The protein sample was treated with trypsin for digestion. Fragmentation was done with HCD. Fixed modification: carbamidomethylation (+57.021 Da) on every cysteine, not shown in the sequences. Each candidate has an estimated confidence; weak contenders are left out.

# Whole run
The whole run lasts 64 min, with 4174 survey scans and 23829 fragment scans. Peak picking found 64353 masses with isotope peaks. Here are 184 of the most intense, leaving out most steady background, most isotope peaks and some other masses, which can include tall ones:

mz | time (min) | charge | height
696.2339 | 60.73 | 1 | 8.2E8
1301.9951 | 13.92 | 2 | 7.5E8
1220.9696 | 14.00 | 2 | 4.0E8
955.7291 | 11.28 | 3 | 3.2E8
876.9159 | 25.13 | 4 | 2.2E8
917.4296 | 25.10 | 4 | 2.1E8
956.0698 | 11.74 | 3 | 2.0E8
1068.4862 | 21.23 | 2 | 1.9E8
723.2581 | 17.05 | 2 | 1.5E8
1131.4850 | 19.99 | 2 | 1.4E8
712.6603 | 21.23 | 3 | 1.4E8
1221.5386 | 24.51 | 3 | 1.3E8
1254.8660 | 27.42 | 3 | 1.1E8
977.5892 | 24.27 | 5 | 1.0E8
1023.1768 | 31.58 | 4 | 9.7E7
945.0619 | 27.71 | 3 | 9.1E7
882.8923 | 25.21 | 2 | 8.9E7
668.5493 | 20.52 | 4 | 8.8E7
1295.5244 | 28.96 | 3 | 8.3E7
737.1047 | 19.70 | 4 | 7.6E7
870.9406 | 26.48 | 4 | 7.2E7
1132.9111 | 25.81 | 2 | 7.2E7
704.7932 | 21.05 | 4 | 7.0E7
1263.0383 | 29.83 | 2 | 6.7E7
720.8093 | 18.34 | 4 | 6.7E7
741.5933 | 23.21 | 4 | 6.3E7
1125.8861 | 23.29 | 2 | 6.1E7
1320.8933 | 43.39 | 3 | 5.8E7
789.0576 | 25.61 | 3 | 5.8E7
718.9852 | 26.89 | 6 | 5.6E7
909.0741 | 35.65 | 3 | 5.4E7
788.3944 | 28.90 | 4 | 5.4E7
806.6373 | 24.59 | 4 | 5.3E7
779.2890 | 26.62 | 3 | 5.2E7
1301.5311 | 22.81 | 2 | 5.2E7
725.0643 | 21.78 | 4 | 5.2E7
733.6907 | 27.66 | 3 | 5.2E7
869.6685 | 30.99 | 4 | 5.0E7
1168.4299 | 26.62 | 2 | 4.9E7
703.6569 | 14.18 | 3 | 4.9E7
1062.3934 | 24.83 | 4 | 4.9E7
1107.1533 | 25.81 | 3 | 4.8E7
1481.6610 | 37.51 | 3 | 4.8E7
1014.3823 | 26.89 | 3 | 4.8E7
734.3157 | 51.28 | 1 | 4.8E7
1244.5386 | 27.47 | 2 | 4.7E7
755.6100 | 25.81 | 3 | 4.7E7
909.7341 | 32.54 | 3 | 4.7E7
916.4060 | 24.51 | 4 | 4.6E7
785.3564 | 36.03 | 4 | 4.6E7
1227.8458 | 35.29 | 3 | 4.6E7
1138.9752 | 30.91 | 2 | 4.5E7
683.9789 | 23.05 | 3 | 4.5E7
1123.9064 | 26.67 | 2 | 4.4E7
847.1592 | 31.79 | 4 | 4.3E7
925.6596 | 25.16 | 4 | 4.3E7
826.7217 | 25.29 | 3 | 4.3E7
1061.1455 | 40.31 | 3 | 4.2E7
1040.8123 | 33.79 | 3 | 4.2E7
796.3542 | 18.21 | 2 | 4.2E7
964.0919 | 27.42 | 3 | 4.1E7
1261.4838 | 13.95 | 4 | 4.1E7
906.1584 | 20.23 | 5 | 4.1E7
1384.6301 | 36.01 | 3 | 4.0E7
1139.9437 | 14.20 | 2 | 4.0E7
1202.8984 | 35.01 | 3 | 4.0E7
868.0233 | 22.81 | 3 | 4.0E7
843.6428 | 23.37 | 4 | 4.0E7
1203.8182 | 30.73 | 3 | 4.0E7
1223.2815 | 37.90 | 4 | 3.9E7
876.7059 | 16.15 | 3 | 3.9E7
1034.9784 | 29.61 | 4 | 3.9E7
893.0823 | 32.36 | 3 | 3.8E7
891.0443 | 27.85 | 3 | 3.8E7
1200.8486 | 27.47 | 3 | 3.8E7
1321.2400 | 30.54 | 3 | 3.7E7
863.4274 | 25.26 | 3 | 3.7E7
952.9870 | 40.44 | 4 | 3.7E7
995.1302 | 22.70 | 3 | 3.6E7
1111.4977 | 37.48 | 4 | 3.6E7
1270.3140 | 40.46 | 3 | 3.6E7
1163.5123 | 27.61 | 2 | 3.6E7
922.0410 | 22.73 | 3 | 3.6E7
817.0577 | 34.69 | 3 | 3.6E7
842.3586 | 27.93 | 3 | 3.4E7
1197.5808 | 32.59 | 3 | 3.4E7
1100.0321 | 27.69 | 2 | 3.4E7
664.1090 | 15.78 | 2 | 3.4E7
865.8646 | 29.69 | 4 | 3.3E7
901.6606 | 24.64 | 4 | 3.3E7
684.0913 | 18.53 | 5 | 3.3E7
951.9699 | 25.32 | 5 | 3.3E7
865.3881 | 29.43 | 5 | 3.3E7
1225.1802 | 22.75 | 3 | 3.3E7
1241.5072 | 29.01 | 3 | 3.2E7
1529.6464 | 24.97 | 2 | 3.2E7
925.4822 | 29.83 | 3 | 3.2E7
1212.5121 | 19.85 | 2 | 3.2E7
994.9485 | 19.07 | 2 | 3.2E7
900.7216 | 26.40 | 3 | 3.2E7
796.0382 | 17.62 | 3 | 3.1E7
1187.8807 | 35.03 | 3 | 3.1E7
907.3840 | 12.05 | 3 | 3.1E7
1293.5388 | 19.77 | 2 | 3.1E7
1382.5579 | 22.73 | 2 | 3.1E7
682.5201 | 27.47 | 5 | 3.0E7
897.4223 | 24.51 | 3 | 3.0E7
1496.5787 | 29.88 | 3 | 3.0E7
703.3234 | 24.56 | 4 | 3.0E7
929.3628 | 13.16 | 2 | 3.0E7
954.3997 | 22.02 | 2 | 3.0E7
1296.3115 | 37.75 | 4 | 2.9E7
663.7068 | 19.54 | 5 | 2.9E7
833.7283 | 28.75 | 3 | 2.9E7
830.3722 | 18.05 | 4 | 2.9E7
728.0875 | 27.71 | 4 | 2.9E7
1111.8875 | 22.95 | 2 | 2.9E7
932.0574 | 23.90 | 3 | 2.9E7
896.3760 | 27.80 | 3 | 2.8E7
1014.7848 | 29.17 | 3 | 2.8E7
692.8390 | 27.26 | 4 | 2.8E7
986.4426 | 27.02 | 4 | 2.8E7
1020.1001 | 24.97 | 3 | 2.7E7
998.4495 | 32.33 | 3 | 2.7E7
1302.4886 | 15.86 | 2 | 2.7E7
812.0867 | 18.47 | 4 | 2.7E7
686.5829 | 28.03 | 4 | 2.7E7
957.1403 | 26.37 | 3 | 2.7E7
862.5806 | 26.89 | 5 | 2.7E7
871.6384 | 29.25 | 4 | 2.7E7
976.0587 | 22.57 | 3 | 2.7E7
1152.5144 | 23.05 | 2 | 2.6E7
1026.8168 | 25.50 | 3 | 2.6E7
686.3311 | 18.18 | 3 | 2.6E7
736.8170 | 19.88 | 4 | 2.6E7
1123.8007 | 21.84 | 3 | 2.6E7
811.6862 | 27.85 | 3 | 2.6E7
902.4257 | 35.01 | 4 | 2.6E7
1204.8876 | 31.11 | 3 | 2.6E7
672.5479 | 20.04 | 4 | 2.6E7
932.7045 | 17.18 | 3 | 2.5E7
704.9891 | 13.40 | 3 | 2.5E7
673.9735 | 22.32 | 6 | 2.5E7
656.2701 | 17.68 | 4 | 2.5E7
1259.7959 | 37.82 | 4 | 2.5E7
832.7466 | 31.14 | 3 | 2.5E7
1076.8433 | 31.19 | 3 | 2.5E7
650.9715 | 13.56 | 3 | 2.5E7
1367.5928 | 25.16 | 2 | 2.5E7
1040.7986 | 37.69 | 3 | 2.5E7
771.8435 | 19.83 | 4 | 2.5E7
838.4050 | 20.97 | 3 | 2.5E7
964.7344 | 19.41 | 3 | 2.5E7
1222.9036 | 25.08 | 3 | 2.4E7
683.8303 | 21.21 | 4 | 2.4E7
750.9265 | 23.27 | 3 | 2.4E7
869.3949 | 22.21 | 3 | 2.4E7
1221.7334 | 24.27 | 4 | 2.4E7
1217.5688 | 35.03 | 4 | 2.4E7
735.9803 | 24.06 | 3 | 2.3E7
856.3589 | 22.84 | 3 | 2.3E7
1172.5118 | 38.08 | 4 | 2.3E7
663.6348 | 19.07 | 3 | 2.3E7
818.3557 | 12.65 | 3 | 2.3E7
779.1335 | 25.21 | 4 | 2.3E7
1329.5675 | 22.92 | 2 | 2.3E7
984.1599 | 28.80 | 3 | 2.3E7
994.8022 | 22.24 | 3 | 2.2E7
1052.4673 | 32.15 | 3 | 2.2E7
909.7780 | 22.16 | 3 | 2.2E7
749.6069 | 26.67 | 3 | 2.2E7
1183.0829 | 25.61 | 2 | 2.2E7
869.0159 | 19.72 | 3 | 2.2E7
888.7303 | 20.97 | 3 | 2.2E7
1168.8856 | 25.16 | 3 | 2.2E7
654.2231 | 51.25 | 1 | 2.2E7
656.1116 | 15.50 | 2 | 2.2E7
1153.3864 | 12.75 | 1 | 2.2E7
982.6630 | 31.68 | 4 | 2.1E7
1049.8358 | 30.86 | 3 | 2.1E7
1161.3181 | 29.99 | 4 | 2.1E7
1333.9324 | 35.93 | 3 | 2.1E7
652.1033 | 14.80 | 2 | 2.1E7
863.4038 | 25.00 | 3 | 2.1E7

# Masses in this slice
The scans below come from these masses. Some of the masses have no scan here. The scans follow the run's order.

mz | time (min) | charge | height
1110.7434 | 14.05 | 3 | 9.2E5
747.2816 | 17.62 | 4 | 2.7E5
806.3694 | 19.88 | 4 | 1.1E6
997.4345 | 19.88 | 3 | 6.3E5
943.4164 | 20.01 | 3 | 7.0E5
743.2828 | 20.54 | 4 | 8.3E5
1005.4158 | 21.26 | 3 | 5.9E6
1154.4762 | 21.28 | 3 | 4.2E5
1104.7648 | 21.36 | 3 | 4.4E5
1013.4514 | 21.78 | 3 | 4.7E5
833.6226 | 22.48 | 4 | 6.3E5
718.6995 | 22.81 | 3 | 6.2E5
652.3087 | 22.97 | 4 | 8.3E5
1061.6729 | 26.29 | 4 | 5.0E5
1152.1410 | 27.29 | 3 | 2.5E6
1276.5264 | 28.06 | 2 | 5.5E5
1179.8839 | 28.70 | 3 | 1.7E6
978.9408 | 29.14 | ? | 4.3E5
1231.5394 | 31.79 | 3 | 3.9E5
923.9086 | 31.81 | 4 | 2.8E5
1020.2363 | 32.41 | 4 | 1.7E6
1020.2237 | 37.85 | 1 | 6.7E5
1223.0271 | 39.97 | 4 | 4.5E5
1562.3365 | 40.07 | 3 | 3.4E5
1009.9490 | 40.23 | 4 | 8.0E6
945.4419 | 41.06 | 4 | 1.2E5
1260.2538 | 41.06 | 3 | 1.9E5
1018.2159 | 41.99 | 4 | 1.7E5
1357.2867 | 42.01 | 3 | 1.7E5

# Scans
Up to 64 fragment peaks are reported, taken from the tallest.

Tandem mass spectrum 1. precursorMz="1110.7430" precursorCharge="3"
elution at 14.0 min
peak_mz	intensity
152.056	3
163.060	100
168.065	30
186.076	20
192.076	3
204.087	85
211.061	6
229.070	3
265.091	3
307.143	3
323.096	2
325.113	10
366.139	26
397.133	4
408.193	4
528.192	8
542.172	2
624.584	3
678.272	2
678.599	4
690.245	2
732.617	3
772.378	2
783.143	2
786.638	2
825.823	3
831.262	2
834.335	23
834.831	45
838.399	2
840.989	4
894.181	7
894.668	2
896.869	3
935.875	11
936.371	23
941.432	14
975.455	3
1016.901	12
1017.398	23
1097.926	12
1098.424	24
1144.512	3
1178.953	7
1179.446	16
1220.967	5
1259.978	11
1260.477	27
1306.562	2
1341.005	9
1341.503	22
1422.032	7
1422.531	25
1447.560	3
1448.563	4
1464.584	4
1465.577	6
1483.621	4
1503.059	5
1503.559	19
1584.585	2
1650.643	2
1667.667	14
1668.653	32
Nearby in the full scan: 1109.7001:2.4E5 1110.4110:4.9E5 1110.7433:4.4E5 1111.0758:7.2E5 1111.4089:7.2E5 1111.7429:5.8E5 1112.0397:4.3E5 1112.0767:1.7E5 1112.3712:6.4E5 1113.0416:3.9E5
Call: DSCESNHN[+1864.6342]ITCK with an M+1 precursor, 90%
Peak identities: 204.087 is ox HexNAc, 834.831 is Y1++ isotope, 168.065 is ox HexNAc-2H2O, 366.139 is ox HexHexNAc, 1098.424 is Y4++ isotope, 936.371 is Y2++ isotope, 1017.398 is Y3++ isotope, 834.335 is Y1++, 186.076 is ox HexNAc-H2O, 1179.446 is Y5++ isotope, 1667.667 is Y1+, 1097.926 is Y4++, 1016.901 is Y3++, 935.875 is Y2++, 528.192 is ox Hex2HexNAc, 1178.953 is Y5++, 1465.577 is Y0+ isotope, 408.193 is y3+, 1464.584 is Y0+, 307.143 is y2+, 772.378 is y6+, 678.272 is Y3+++

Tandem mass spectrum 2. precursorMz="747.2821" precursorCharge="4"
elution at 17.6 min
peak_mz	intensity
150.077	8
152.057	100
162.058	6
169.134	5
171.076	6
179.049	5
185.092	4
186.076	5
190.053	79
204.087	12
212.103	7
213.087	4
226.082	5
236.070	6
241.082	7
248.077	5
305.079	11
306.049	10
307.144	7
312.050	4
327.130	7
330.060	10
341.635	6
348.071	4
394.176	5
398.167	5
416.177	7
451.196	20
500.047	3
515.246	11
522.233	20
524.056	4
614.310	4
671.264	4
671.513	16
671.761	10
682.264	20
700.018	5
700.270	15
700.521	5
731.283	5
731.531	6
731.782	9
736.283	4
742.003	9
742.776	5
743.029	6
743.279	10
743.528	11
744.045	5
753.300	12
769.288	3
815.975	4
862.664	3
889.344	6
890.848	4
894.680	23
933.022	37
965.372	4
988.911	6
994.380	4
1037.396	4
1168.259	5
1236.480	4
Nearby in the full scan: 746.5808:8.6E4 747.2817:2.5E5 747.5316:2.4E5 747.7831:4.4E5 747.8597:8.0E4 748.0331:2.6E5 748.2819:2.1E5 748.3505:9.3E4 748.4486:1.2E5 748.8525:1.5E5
Call: [+42.0106]-M[+15.9949]DPNCSCAAGVSCTCASSCKCKECK, 60% / another sequence or form, 40%
Peak identities: 190.053 is b1+, 933.022 is y24+++, 894.680 is y23+++, 700.270 is y24++++ isotope, 743.528 is p-NH3++++ 2nd isotope, 305.079 is b2+, 743.279 is p-NH3++++ isotope, 731.782 is p-CH4SO++++ 2nd isotope, 307.144 is y2+, 327.130 is internal DPN, 241.082 is b2-CH4SO+, 162.058 is a1+, 731.531 is p-CH4SO++++ isotope, 743.029 is p-NH3++++, 731.283 is p-CH4SO++++, 700.521 is y24++++ 2nd isotope, 742.776 is p-H2O++++, 700.018 is y24++++, 671.264 is y23++++

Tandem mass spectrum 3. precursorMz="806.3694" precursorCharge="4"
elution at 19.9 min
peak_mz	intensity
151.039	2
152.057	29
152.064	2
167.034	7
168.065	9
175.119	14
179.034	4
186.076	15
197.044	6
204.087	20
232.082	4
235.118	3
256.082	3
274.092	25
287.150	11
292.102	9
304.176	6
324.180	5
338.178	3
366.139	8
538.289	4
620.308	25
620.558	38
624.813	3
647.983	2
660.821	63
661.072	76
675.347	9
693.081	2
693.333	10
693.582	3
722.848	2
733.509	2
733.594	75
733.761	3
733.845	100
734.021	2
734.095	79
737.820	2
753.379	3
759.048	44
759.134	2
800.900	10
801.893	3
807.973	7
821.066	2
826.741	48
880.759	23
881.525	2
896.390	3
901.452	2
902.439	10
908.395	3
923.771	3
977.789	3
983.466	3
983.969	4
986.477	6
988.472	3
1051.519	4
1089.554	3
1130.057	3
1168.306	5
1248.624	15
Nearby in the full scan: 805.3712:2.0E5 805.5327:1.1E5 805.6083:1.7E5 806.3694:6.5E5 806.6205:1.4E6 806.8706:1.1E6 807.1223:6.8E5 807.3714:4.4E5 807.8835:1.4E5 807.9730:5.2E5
Call: no peptide assigned

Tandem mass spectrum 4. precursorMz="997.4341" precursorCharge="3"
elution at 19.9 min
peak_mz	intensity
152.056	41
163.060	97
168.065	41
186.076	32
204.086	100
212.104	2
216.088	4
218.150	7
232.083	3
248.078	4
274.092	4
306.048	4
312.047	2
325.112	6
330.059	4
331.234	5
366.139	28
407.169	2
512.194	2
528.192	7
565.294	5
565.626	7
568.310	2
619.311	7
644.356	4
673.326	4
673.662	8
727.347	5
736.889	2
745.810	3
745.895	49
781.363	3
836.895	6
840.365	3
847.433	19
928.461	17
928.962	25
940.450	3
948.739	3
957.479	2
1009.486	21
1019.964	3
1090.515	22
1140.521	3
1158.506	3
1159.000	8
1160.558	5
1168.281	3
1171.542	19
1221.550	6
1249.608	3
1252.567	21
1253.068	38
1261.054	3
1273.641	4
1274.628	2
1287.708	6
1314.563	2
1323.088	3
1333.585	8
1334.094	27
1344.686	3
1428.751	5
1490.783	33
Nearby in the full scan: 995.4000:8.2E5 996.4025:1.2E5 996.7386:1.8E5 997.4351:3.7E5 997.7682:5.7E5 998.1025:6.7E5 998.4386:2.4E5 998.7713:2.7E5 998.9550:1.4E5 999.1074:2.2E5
Call: YQNHSTIIIAK plus an N-glycan near 1703 Da; its composition is open, 90%
Peak identities: 204.086 is ox HexNAc, 745.895 is Y1++, 168.065 is ox HexNAc-2H2O, 1490.783 is Y1+, 186.076 is ox HexNAc-H2O, 366.139 is ox HexHexNAc, 928.962 is Y3++ isotope, 1090.515 is Y5++, 1009.486 is Y4++, 847.433 is Y2++, 928.461 is Y3++, 673.662 is Y4+++ isotope, 619.311 is Y3+++, 218.150 is y2+, 528.192 is ox Hex2HexNAc, 565.626 is Y2+++ isotope, 1287.708 is Y0+, 565.294 is Y2+++, 331.234 is y3+, 727.347 is Y5+++, 644.356 is Y0++, 673.326 is Y4+++, 940.450 is b8-NH3+, 957.479 is b8+

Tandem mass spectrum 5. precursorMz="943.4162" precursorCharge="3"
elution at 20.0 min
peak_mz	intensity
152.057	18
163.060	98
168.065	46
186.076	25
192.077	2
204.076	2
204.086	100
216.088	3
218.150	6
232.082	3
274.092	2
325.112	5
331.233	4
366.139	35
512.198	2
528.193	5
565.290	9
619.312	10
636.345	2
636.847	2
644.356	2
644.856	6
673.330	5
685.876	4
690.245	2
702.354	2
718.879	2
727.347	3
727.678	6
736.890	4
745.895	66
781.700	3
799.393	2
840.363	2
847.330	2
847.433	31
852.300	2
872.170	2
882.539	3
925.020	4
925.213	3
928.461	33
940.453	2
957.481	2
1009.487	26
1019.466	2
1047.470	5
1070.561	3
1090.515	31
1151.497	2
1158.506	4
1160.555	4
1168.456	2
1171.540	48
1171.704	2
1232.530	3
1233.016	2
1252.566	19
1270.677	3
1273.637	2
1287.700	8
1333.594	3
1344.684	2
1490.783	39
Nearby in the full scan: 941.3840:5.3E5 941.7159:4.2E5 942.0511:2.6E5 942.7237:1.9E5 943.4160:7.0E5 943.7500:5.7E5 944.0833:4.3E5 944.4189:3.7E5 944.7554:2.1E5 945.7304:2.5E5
Call: YQNHSTIIIAK plus an N-glycan near 1541 Da; its composition is open, 90%
Peak identities: 204.086 is ox HexNAc, 745.895 is Y1++, 168.065 is ox HexNAc-2H2O, 1490.783 is Y1+, 366.139 is ox HexHexNAc, 928.461 is Y3++, 847.433 is Y2++, 1090.515 is Y5++, 1009.487 is Y4++, 186.076 is ox HexNAc-H2O, 619.312 is Y3+++, 565.290 is Y2+++, 1287.700 is Y0+, 727.678 is Y5+++ isotope, 218.150 is y2+, 528.193 is ox Hex2HexNAc, 673.330 is Y4+++, 331.233 is y3+, 727.347 is Y5+++, 882.539 is y8+, 1070.561 is b9+, 644.356 is Y0++, 957.481 is b8+, 940.453 is b8-NH3+

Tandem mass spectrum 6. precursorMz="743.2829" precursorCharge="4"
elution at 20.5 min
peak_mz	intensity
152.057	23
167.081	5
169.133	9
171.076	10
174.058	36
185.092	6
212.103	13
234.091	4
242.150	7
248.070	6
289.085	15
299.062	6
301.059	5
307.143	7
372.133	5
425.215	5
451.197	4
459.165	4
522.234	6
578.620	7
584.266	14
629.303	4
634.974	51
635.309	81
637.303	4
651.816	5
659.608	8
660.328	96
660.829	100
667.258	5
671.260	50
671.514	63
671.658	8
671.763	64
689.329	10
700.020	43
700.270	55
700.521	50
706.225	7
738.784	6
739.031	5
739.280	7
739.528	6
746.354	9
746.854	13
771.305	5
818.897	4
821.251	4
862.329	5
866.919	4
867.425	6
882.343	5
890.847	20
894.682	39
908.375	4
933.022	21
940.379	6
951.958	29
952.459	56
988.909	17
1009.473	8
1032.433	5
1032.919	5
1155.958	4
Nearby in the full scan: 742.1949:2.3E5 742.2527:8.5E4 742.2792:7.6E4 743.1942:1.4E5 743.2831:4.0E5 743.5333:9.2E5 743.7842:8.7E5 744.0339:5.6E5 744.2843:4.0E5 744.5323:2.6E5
Call: [+42.0106]-MDPNCSCAAGVSCTCASSCKCKECK, 90%
Peak identities: 671.763 is y23++++ 2nd isotope, 671.514 is y23++++ isotope, 700.270 is y24++++ isotope, 700.521 is y24++++ 2nd isotope, 671.260 is y23++++, 700.020 is y24++++, 894.682 is y23+++, 174.058 is b1+, 933.022 is y24+++, 289.085 is b2+, 307.143 is y2+, 739.280 is p-NH3++++ isotope, 738.784 is p-H2O++++, 739.528 is p-NH3++++ 2nd isotope, 862.329 is y22+++, 739.031 is p-NH3++++, 1032.433 is y18++, 1155.958 is y20++

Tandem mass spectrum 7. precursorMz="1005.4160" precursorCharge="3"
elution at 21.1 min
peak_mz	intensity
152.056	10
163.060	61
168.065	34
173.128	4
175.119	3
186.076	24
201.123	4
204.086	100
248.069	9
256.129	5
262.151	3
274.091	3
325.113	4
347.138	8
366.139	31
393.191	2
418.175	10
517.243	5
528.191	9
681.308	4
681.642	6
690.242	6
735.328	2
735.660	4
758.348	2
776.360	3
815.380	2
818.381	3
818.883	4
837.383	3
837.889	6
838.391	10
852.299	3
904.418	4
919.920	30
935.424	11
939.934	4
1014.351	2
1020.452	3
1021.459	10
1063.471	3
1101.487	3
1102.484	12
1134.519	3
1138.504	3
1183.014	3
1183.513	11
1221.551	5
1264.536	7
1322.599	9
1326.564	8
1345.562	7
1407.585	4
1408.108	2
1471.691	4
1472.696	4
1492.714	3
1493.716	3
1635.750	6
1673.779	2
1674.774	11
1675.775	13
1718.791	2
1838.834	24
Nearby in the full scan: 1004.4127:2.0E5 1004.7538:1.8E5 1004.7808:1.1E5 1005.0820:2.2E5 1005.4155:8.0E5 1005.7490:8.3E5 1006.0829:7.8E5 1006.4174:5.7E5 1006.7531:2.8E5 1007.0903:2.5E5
Call: SCVAVTSAQPQNMSR with an N-glycan of about 1378 Da, composition not settled, 90%
Peak identities: 204.086 is ox HexNAc, 168.065 is ox HexNAc-2H2O, 366.139 is ox HexHexNAc, 919.920 is Y1++, 186.076 is ox HexNAc-H2O, 1838.834 is Y1+, 1102.484 is y10-NH3+, 1183.513 is Y4++, 1021.459 is Y2++, 418.175 is b4+, 248.069 is b2+, 528.191 is ox Hex2HexNAc, 347.138 is b3+, 1264.536 is Y5++, 1635.750 is Y0+, 681.642 is Y2+++ isotope, 517.243 is b5+, 201.123 is internal VT, 904.418 is b9+, 735.660 is Y3+++ isotope, 681.308 is Y2+++, 173.128 is internal VT-CO, 818.883 is Y0++ isotope, 262.151 is y2+, 175.119 is y1+, 776.360 is b8+, 818.381 is Y0++, 735.328 is Y3+++, 758.348 is b8-H2O+, 393.191 is y3+

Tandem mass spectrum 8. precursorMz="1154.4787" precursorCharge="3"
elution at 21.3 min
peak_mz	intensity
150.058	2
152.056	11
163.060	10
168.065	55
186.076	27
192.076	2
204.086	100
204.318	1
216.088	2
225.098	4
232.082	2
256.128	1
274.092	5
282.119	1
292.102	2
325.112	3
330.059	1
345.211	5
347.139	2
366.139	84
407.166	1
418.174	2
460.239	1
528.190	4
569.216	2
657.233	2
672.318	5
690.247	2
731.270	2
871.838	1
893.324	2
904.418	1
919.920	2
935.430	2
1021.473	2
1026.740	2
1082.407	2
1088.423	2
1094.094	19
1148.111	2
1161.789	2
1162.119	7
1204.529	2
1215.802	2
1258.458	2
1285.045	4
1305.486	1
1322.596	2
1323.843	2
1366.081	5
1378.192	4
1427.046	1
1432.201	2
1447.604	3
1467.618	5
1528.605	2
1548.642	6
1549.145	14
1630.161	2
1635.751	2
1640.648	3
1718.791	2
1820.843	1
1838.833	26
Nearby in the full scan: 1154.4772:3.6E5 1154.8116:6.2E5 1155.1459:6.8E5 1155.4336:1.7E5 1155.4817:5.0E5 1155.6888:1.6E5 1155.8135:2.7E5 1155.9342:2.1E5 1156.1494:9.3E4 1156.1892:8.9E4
Call: SCVAVTSAQPQNMSR, glycosylated (about 1826 Da of glycan, composition uncertain), 90%
Peak identities: 204.086 is ox HexNAc, 366.139 is ox HexHexNAc, 168.065 is ox HexNAc-2H2O, 186.076 is ox HexNAc-H2O, 1838.833 is Y1+, 528.190 is ox Hex2HexNAc, 1635.751 is Y0+, 919.920 is Y1++, 418.174 is b4+, 1021.473 is Y2++, 347.139 is b3+, 904.418 is b9+

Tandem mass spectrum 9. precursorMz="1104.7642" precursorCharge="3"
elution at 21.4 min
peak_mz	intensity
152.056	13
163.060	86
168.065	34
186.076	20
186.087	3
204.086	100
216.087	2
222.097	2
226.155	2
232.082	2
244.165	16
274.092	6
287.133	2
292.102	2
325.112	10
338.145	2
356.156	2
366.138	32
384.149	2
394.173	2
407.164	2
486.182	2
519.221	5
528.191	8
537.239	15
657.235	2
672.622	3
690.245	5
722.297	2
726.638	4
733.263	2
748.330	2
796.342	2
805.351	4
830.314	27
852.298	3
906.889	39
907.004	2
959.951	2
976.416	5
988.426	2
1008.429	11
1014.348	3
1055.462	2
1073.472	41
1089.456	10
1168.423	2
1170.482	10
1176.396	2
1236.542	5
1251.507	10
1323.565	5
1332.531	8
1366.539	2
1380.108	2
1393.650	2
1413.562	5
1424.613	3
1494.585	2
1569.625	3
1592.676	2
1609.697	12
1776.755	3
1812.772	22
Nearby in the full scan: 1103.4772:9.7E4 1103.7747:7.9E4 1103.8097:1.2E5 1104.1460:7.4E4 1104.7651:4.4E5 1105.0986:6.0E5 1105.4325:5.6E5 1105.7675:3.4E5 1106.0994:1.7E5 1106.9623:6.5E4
Call: NATSYPPMCTQDPK carrying about 1703 Da of N-glycan of unsettled composition, 90%
Peak identities: 204.086 is ox HexNAc, 1073.472 is y9+, 906.889 is Y1++, 168.065 is ox HexNAc-2H2O, 366.138 is ox HexHexNAc, 1812.772 is Y1+, 186.076 is ox HexNAc-H2O, 244.165 is y2+, 1609.697 is Y0+, 1008.429 is Y2++, 1089.456 is Y3++, 1251.507 is b11+, 1170.482 is Y4++, 528.191 is ox Hex2HexNAc, 1236.542 is y10+, 976.416 is y8+, 519.221 is b5-H2O+, 1323.565 is y11+, 805.351 is Y0++, 726.638 is Y3+++, 186.087 is b2+, 1424.613 is y12+, 672.622 is Y2+++, 733.263 is internal PMCTQD, 1366.539 is b12+, 748.330 is y6+, 1055.462 is y9-H2O+, 226.155 is y2-H2O+, 356.156 is b4-H2O+, 486.182 is internal PPMC, 287.133 is b3+

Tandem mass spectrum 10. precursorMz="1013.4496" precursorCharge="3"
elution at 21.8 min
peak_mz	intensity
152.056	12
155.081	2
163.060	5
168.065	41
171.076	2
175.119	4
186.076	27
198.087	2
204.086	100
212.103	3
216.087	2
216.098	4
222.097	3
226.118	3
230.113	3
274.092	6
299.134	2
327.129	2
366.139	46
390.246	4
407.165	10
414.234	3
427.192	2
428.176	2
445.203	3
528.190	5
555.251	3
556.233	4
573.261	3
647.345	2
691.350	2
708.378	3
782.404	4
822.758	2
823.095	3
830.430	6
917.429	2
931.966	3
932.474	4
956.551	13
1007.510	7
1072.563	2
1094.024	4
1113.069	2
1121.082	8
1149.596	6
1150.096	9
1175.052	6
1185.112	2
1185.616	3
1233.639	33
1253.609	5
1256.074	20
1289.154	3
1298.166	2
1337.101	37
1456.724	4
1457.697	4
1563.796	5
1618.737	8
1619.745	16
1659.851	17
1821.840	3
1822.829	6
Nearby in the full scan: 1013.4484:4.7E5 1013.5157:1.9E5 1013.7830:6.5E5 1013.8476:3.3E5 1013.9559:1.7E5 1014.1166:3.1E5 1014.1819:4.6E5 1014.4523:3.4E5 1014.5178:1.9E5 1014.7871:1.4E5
Call: LNGTDPIVAADSKR carrying about 1582 Da of N-glycan of unsettled composition, 90%
Peak identities: 204.086 is ox HexNAc, 366.139 is ox HexHexNAc, 168.065 is ox HexNAc-2H2O, 186.076 is ox HexNAc-H2O, 1659.851 is Y1+, 956.551 is y9+, 1175.052 is Y5++, 830.430 is Y1++, 528.190 is ox Hex2HexNAc, 390.246 is y3+, 1094.024 is Y4++, 175.119 is y1+, 932.474 is Y2++ isotope, 931.966 is Y2++, 647.345 is y6+

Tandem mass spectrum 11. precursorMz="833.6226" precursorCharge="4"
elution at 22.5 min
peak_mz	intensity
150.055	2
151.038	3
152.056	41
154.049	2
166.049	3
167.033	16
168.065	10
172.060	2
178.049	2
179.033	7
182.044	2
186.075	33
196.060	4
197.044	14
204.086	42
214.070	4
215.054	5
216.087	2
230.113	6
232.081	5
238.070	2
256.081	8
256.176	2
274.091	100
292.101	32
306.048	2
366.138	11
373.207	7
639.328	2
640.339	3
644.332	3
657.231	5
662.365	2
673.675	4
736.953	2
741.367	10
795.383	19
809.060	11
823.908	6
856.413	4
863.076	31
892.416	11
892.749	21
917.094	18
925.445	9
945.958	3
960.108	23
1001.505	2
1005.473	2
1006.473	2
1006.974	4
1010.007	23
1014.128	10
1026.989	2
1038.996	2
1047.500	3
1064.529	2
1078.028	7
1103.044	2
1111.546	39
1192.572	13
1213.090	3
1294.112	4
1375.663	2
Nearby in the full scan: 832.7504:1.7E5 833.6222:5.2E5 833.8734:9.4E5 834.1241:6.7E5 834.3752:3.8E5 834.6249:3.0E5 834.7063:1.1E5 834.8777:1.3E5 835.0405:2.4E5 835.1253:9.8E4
Call: no confident match

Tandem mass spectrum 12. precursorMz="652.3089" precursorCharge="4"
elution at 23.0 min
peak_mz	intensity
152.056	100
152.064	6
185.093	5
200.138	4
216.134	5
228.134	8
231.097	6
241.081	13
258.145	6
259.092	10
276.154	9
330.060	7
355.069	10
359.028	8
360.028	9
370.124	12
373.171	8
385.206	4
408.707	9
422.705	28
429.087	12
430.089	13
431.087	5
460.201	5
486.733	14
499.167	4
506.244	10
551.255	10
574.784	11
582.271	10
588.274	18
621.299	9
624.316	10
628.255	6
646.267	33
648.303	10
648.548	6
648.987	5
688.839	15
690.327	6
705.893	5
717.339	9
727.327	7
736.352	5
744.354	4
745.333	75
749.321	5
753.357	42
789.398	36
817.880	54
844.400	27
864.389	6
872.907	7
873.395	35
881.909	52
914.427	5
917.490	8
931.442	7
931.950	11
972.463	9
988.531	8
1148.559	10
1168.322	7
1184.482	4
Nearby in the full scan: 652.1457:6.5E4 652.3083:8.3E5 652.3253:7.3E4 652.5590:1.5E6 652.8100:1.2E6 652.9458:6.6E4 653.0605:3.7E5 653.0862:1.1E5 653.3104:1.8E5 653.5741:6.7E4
Call: SKEDGEVVQEEEVCAKPSVTEEK, 99%
Peak identities: 745.333 is b7+, 817.880 is y14++, 881.909 is y15++, 753.357 is y13++, 789.398 is y7+, 873.395 is y15-NH3++, 646.267 is b6+, 422.705 is b8++, 844.400 is b8+, 588.274 is y15+++, 688.839 is y12++, 486.733 is b9++, 241.081 is internal EE-H2O, 574.784 is y10++, 931.950 is y16++ isotope, 624.316 is y11++, 551.255 is b10++, 1148.559 is y10+, 259.092 is internal EE, 506.244 is y4+, 972.463 is b9+, 621.299 is y16+++, 717.339 is a7+, 276.154 is y2+, 228.134 is internal VQ, 988.531 is y9+, 373.171 is b7++, 917.490 is y8+, 727.327 is b7-H2O+, 872.907 is y15-H2O++, 931.442 is y16++, 258.145 is y2-H2O+, 231.097 is internal TE, 628.255 is b6-H2O+, 460.201 is b4+, 216.134 is b2+, 185.093 is internal PS, 385.206 is internal GEVV, 200.138 is internal AK, 744.354 is y13-H2O++

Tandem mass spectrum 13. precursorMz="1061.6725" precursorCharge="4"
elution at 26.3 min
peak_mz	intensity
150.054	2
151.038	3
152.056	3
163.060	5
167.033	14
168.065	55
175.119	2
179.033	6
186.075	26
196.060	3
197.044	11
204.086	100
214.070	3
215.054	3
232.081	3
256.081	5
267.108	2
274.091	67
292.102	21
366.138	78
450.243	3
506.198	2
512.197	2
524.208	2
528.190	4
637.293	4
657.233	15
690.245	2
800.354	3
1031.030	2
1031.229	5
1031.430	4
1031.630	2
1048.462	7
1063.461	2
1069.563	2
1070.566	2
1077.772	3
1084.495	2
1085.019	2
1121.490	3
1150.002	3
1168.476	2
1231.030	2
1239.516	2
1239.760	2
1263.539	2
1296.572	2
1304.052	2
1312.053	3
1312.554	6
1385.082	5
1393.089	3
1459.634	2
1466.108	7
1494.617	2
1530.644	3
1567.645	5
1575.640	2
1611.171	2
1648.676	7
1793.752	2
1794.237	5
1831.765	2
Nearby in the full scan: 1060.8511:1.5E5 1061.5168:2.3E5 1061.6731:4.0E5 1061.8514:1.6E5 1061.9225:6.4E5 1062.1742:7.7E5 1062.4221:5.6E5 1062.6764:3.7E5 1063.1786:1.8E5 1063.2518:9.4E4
Call: EHEGAIYPDN[+2350.8304]TTDFQR, 90%
Peak identities: 204.086 is ox HexNAc, 366.138 is ox HexHexNAc, 274.091 is ox NeuAc-H2O, 168.065 is ox HexNAc-2H2O, 186.075 is ox HexNAc-H2O, 292.102 is ox NeuAc, 657.233 is ox HexHexNAcNeuAc, 1048.462 is Y1++, 1312.554 is Y4++ isotope, 528.190 is ox Hex2HexNAc, 637.293 is b6+, 1312.053 is Y4++, 1121.490 is Y1+Fuc++, 800.354 is b7+, 450.243 is y3+, 1393.089 is Y5++, 1150.002 is Y2++, 1231.030 is Y3++, 267.108 is b2+, 175.119 is y1+, 524.208 is b5+, 1239.516 is y10-NH3+, 506.198 is b5-H2O+, 512.197 is ox HexHexNAcFuc

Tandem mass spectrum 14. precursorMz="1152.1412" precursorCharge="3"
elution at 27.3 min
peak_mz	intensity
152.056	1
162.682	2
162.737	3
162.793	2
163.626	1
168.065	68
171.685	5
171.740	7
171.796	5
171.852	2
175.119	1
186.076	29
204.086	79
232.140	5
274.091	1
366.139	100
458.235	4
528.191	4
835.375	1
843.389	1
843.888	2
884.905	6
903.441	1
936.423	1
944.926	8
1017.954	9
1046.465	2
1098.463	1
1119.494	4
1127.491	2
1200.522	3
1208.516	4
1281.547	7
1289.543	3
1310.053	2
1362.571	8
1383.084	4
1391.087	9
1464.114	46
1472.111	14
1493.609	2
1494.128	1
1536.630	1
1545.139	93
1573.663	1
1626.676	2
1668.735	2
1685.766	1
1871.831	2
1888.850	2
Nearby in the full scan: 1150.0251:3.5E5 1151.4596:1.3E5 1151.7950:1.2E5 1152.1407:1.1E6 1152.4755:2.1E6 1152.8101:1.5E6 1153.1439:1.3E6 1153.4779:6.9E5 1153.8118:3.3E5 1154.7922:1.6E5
Call: GFN[+1768.6395]FSTESMARPEGR, 90%
Peak identities: 366.139 is ox HexHexNAc, 204.086 is ox HexNAc, 168.065 is ox HexNAc-2H2O, 186.076 is ox HexNAc-H2O, 1017.954 is Y1+Fuc++, 944.926 is Y1++, 232.140 is y2+, 1119.494 is Y2+Fuc++, 528.191 is ox Hex2HexNAc, 458.235 is y4+, 1208.516 is Y4++, 1289.543 is Y5++, 1046.465 is Y2++, 1127.491 is Y3++, 1888.850 is Y1+, 843.888 is Y0++ isotope, 903.441 is y8+, 843.389 is Y0++, 175.119 is y1+, 1685.766 is Y0+

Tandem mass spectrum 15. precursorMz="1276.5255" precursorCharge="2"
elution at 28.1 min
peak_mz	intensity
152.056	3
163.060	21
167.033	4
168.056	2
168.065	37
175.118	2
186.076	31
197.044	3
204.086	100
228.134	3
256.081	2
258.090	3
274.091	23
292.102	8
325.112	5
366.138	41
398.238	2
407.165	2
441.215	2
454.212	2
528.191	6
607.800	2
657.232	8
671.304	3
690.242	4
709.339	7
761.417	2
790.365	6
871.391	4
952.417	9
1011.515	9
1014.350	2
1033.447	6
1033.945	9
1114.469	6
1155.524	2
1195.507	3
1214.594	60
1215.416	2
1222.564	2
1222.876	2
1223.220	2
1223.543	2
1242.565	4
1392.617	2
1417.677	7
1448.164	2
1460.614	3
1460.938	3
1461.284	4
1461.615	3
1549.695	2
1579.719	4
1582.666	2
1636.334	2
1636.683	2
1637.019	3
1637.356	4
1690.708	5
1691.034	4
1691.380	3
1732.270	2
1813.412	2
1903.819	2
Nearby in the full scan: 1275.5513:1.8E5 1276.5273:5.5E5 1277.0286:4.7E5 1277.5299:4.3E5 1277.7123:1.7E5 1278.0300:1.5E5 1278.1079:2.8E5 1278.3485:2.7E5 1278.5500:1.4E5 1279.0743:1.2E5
Call: INITEMYK plus an N-glycan near 1541 Da; its composition is open, 90%
Peak identities: 204.086 is ox HexNAc, 1214.594 is Y1+, 366.138 is ox HexHexNAc, 168.065 is ox HexNAc-2H2O, 186.076 is ox HexNAc-H2O, 952.417 is Y5++, 1011.515 is Y0+, 709.339 is Y2++, 1417.677 is Y2+, 528.191 is ox Hex2HexNAc, 790.365 is Y3++, 871.391 is Y4++, 1579.719 is Y3+, 671.304 is y5+, 228.134 is b2+, 607.800 is Y1++, 1903.819 is Y5+, 441.215 is y3+

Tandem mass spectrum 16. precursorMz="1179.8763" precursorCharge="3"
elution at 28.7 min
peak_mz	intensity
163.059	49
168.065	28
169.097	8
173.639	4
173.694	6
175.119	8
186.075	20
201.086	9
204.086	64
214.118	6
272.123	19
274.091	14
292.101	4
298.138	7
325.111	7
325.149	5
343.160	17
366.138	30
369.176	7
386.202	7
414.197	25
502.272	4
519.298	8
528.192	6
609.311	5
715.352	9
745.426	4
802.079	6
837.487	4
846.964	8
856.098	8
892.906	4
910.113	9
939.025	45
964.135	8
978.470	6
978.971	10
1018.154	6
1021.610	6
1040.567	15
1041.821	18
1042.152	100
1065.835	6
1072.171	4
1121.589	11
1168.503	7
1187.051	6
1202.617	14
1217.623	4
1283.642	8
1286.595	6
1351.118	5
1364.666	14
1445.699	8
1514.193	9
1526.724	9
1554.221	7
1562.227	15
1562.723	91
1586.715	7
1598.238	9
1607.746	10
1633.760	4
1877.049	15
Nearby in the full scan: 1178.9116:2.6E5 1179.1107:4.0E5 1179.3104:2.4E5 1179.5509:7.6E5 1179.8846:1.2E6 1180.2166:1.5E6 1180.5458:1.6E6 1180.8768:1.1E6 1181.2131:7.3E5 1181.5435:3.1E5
Call: AAEAAPPTQEAQGETEPTEQ[+0.9840]APDALEQAADTSRR, 65% / AAEAAPPTQEAQ[+0.9840]GETEPTEQAPDALEQAADTSRR, 10% / another sequence or form, 25%
Peak identities under the best match: 1562.723 is y29++, 414.197 is b5+, 272.123 is b3+, 343.160 is b4+, 978.971 is y18++, 1514.193 is y28++, 715.352 is y13++, 1598.238 is y30++, 175.119 is y1+, 519.298 is y4+, 369.176 is internal EAAP, 298.138 is internal Q[+0.9840]AP, 1554.221 is y29-NH3++, 386.202 is a5+, 1187.051 is y22++, 1286.595 is y24++, 609.311 is y11++, 325.149 is b4-H2O+, 1351.118 is y25++, 1217.623 is y11+, 502.272 is y4-NH3+, 1633.760 is y31++

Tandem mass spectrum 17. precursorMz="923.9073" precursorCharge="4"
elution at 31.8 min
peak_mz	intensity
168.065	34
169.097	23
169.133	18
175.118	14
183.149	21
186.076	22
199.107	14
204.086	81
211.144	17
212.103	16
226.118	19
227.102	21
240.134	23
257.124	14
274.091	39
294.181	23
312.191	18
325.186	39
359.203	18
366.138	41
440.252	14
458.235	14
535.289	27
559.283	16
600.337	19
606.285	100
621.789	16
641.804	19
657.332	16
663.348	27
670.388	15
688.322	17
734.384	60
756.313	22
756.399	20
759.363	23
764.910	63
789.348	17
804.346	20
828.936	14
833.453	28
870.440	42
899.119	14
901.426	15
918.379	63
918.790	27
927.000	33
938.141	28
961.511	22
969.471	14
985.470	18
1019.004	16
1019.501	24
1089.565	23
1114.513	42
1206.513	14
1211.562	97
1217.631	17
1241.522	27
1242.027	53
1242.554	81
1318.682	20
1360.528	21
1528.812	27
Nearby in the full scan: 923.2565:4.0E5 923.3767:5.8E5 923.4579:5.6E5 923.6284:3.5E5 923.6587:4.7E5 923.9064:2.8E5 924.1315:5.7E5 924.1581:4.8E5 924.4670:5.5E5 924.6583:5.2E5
Call: EHPSSSMPFAECPPEGCLASPAAAPEDGPQTQSPR, 90%
Peak identities: 606.285 is y11++, 1211.562 is y11+, 1242.027 is b24++ isotope, 870.440 is y8+, 1114.513 is y10+, 1241.522 is b24++, 240.134 is internal PAA, 1360.528 is b12+, 641.804 is y12++, 359.203 is y3+, 985.470 is y9+, 175.118 is y1+

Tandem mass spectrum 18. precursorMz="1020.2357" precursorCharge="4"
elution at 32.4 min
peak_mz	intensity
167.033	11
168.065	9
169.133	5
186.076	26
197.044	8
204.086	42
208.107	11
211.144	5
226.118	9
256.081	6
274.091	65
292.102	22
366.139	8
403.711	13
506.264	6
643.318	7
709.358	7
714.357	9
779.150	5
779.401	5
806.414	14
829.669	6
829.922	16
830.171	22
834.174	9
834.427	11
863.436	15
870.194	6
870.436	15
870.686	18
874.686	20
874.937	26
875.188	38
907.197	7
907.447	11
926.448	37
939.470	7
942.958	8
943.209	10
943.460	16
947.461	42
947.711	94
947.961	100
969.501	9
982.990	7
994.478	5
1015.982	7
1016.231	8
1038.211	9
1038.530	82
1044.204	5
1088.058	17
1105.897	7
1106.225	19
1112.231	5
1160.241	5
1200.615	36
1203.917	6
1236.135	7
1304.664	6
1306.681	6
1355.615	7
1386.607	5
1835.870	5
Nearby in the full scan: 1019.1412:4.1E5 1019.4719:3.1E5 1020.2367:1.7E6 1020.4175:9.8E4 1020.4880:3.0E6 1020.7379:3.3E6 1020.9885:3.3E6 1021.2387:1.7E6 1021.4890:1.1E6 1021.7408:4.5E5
Call: no reliable match

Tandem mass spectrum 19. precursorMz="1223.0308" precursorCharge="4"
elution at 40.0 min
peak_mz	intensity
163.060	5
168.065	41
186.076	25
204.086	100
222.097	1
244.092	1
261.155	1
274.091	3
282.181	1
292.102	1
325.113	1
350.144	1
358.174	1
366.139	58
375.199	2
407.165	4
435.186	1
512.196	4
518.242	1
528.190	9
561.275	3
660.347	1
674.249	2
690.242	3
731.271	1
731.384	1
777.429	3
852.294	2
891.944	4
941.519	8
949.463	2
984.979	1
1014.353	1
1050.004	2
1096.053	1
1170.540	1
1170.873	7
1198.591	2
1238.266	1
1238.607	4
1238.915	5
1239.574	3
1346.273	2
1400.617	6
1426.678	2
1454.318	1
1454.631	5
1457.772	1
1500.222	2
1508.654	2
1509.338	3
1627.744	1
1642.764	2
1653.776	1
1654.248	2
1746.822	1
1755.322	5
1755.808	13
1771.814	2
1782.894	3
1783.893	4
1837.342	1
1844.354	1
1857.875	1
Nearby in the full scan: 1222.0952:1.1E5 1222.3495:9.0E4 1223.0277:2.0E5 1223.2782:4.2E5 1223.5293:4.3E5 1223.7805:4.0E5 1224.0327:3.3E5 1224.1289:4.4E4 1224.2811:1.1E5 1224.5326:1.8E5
Call: none found

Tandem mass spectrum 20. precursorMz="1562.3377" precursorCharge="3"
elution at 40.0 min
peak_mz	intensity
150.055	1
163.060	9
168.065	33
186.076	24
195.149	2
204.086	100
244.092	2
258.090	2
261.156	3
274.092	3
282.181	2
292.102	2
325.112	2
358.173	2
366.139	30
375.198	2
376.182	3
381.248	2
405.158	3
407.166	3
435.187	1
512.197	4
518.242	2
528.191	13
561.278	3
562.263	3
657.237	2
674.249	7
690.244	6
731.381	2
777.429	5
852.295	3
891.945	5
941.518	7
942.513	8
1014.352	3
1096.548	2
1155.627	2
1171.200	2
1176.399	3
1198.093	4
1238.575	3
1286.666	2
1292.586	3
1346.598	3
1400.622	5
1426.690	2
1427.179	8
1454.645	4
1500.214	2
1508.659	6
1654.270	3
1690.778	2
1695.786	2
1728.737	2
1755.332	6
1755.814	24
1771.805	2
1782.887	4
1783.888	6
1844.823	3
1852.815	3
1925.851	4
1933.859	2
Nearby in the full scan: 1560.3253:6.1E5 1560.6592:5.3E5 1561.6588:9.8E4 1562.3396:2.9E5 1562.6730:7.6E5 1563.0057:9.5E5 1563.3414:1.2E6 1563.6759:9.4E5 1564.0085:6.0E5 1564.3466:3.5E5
Call: unidentified

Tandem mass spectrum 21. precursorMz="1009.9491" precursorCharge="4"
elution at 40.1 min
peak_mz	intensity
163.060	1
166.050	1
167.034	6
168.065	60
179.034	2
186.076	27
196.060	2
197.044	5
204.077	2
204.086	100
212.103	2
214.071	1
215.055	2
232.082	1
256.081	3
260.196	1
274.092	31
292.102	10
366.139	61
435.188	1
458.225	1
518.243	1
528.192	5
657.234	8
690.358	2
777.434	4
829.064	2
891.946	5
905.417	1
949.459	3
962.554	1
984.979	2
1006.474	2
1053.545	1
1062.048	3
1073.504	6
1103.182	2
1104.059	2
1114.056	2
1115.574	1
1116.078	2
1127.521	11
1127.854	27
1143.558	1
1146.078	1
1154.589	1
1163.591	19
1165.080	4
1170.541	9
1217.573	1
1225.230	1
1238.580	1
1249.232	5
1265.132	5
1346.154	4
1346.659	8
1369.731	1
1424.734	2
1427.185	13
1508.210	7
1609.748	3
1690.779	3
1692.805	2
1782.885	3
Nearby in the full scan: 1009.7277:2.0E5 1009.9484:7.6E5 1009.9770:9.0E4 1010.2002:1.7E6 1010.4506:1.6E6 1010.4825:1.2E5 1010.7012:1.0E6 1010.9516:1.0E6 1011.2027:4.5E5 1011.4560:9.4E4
Call: not identified

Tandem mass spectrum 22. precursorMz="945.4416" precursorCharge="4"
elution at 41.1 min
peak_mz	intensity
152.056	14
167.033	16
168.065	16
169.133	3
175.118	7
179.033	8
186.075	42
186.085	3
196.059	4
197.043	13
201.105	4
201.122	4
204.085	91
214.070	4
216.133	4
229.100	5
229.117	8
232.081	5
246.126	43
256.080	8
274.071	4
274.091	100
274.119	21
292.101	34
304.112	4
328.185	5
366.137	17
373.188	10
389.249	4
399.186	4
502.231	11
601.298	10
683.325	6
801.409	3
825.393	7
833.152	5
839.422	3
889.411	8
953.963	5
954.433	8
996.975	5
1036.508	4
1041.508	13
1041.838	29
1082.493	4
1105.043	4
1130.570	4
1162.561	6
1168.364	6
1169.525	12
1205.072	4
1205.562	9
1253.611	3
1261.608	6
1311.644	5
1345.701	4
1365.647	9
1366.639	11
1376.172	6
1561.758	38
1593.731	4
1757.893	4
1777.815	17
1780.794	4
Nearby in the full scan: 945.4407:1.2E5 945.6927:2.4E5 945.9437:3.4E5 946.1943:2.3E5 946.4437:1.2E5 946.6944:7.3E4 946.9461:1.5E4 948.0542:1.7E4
Call: CIVEVISDTLSKPSPMPVSQECFETLR + O-linked sugar of composition HexNAc1Hex1NeuAc1 (+656.228 Da) (site open), 90%
Peak identities: 274.091 is ox NeuAc-H2O, 204.085 is ox HexNAc, 246.126 is a2+, 186.075 is ox HexNAc-H2O, 1561.758 is Y0++, 292.101 is ox NeuAc, 1041.838 is Y0+++ isotope, 274.119 is b2+, 366.137 is ox HexHexNAc, 1777.815 is y15+, 168.065 is ox HexNAc-2H2O, 1041.508 is Y0+++, 1169.525 is y9+, 502.231 is b4+, 1366.639 is y11+ isotope, 373.188 is b3+, 601.298 is b5+, 1365.647 is y11+, 954.433 is y7+, 229.117 is internal VE, 889.411 is y15++, 825.393 is y6+, 175.118 is y1+, 683.325 is y11++, 1261.608 is y22++, 996.975 is y17++, 229.100 is internal PM, 328.185 is internal VEV, 304.112 is internal SDT, 201.122 is internal IS, 1205.072 is y21++, 1593.731 is y13+, 389.249 is y3+, 1757.893 is b16+, 216.133 is internal SK, 1345.701 is b12+, 1082.493 is y8+, 201.105 is internal PM-CO, 1130.570 is b10+, 801.409 is b7+

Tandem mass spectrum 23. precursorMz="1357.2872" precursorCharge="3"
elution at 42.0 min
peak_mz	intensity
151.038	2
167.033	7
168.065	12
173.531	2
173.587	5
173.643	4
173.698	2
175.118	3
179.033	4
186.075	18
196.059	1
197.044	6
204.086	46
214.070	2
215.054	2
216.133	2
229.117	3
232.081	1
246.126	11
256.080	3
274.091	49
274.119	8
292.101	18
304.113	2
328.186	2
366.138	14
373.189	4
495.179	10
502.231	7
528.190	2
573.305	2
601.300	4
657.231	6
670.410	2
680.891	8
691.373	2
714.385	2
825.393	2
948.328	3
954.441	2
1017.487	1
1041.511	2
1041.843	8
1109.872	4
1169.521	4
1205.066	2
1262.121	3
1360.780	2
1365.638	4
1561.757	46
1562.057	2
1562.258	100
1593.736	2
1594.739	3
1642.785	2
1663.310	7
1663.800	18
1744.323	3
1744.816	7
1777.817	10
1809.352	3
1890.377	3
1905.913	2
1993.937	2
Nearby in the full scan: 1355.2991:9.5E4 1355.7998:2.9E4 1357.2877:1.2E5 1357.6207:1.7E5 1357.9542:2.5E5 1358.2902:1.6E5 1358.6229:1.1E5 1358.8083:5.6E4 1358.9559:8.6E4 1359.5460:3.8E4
Call: CIVEVISDTLSKPSPMPVSQECFETLR with O-linked sugar of composition HexNAc1Hex1NeuAc2 (+947.323 Da); the site is not settled, 90%
Peak identities: 1562.258 is Y0++ isotope, 274.091 is ox NeuAc-H2O, 204.086 is ox HexNAc, 1561.757 is Y0++, 292.101 is ox NeuAc, 1663.800 is Y1++ isotope, 186.075 is ox HexNAc-H2O, 366.138 is ox HexHexNAc, 168.065 is ox HexNAc-2H2O, 246.126 is a2+, 1777.817 is y15+, 274.119 is b2+, 1663.310 is Y1++, 502.231 is b4+, 657.231 is ox HexHexNAcNeuAc, 1169.521 is y9+, 1365.638 is y11+, 601.300 is b5+, 373.189 is b3+, 175.118 is y1+, 1594.739 is y13+ isotope, 229.117 is internal VE, 1593.736 is y13+, 714.385 is b6+, 825.393 is y6+, 1041.511 is Y0+++, 1905.913 is y16+, 328.186 is internal VEV, 304.113 is internal SDT, 216.133 is internal SK, 1205.066 is y21++, 573.305 is a5+, 1017.487 is b9+

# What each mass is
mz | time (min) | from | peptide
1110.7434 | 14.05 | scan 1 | DSCESNHN[+1864.6342]ITCK with an M+1 precursor
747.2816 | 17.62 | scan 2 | [+42.0106]-M[+15.9949]DPNCSCAAGVSCTCASSCKCKECK (uncertain)
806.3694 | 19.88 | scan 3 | unassigned
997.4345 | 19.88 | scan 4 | YQNHSTIIIAK with an N-glycan of about 1703 Da, composition not settled
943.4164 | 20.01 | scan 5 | YQNHSTIIIAK carrying about 1541 Da of N-glycan of unsettled composition
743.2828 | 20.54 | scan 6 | [+42.0106]-MDPNCSCAAGVSCTCASSCKCKECK
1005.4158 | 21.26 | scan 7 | SCVAVTSAQPQNMSR with an N-glycan of about 1378 Da, composition not settled
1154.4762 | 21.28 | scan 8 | SCVAVTSAQPQNMSR, glycosylated (about 1826 Da of glycan, composition uncertain)
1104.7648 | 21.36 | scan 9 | NATSYPPMCTQDPK plus an N-glycan near 1703 Da; its composition is open
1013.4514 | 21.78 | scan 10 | LNGTDPIVAADSKR, glycosylated (about 1582 Da of glycan, composition uncertain)
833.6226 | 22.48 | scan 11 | unassigned
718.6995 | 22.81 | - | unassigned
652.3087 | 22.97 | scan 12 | SKEDGEVVQEEEVCAKPSVTEEK
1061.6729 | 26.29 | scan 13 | EHEGAIYPDN[+2350.8304]TTDFQR
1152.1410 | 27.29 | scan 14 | GFN[+1768.6395]FSTESMARPEGR
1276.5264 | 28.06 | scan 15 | INITEMYK, glycosylated (about 1541 Da of glycan, composition uncertain)
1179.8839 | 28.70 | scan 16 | AAEAAPPTQEAQGETEPTEQ[+0.9840]APDALEQAADTSRR (uncertain)
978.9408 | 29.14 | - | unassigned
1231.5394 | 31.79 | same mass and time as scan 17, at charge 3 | EHPSSSMPFAECPPEGCLASPAAAPEDGPQTQSPR
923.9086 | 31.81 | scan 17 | EHPSSSMPFAECPPEGCLASPAAAPEDGPQTQSPR
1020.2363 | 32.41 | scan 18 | unassigned
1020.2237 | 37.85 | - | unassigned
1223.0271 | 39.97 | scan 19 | unassigned
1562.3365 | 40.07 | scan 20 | unassigned
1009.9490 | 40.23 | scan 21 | unassigned
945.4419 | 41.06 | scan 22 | CIVEVISDTLSKPSPMPVSQECFETLR and O-linked sugar of composition HexNAc1Hex1NeuAc1 (+656.228 Da), position not fixed by the fragments
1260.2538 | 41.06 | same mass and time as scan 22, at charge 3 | CIVEVISDTLSKPSPMPVSQECFETLR and O-linked sugar of composition HexNAc1Hex1NeuAc1 (+656.228 Da), position not fixed by the fragments
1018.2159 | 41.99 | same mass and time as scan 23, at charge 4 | CIVEVISDTLSKPSPMPVSQECFETLR + O-linked sugar of composition HexNAc1Hex1NeuAc2 (+947.323 Da) (site open)
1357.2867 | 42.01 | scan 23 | CIVEVISDTLSKPSPMPVSQECFETLR plus O-linked sugar of composition HexNAc1Hex1NeuAc2 (+947.323 Da), site not determined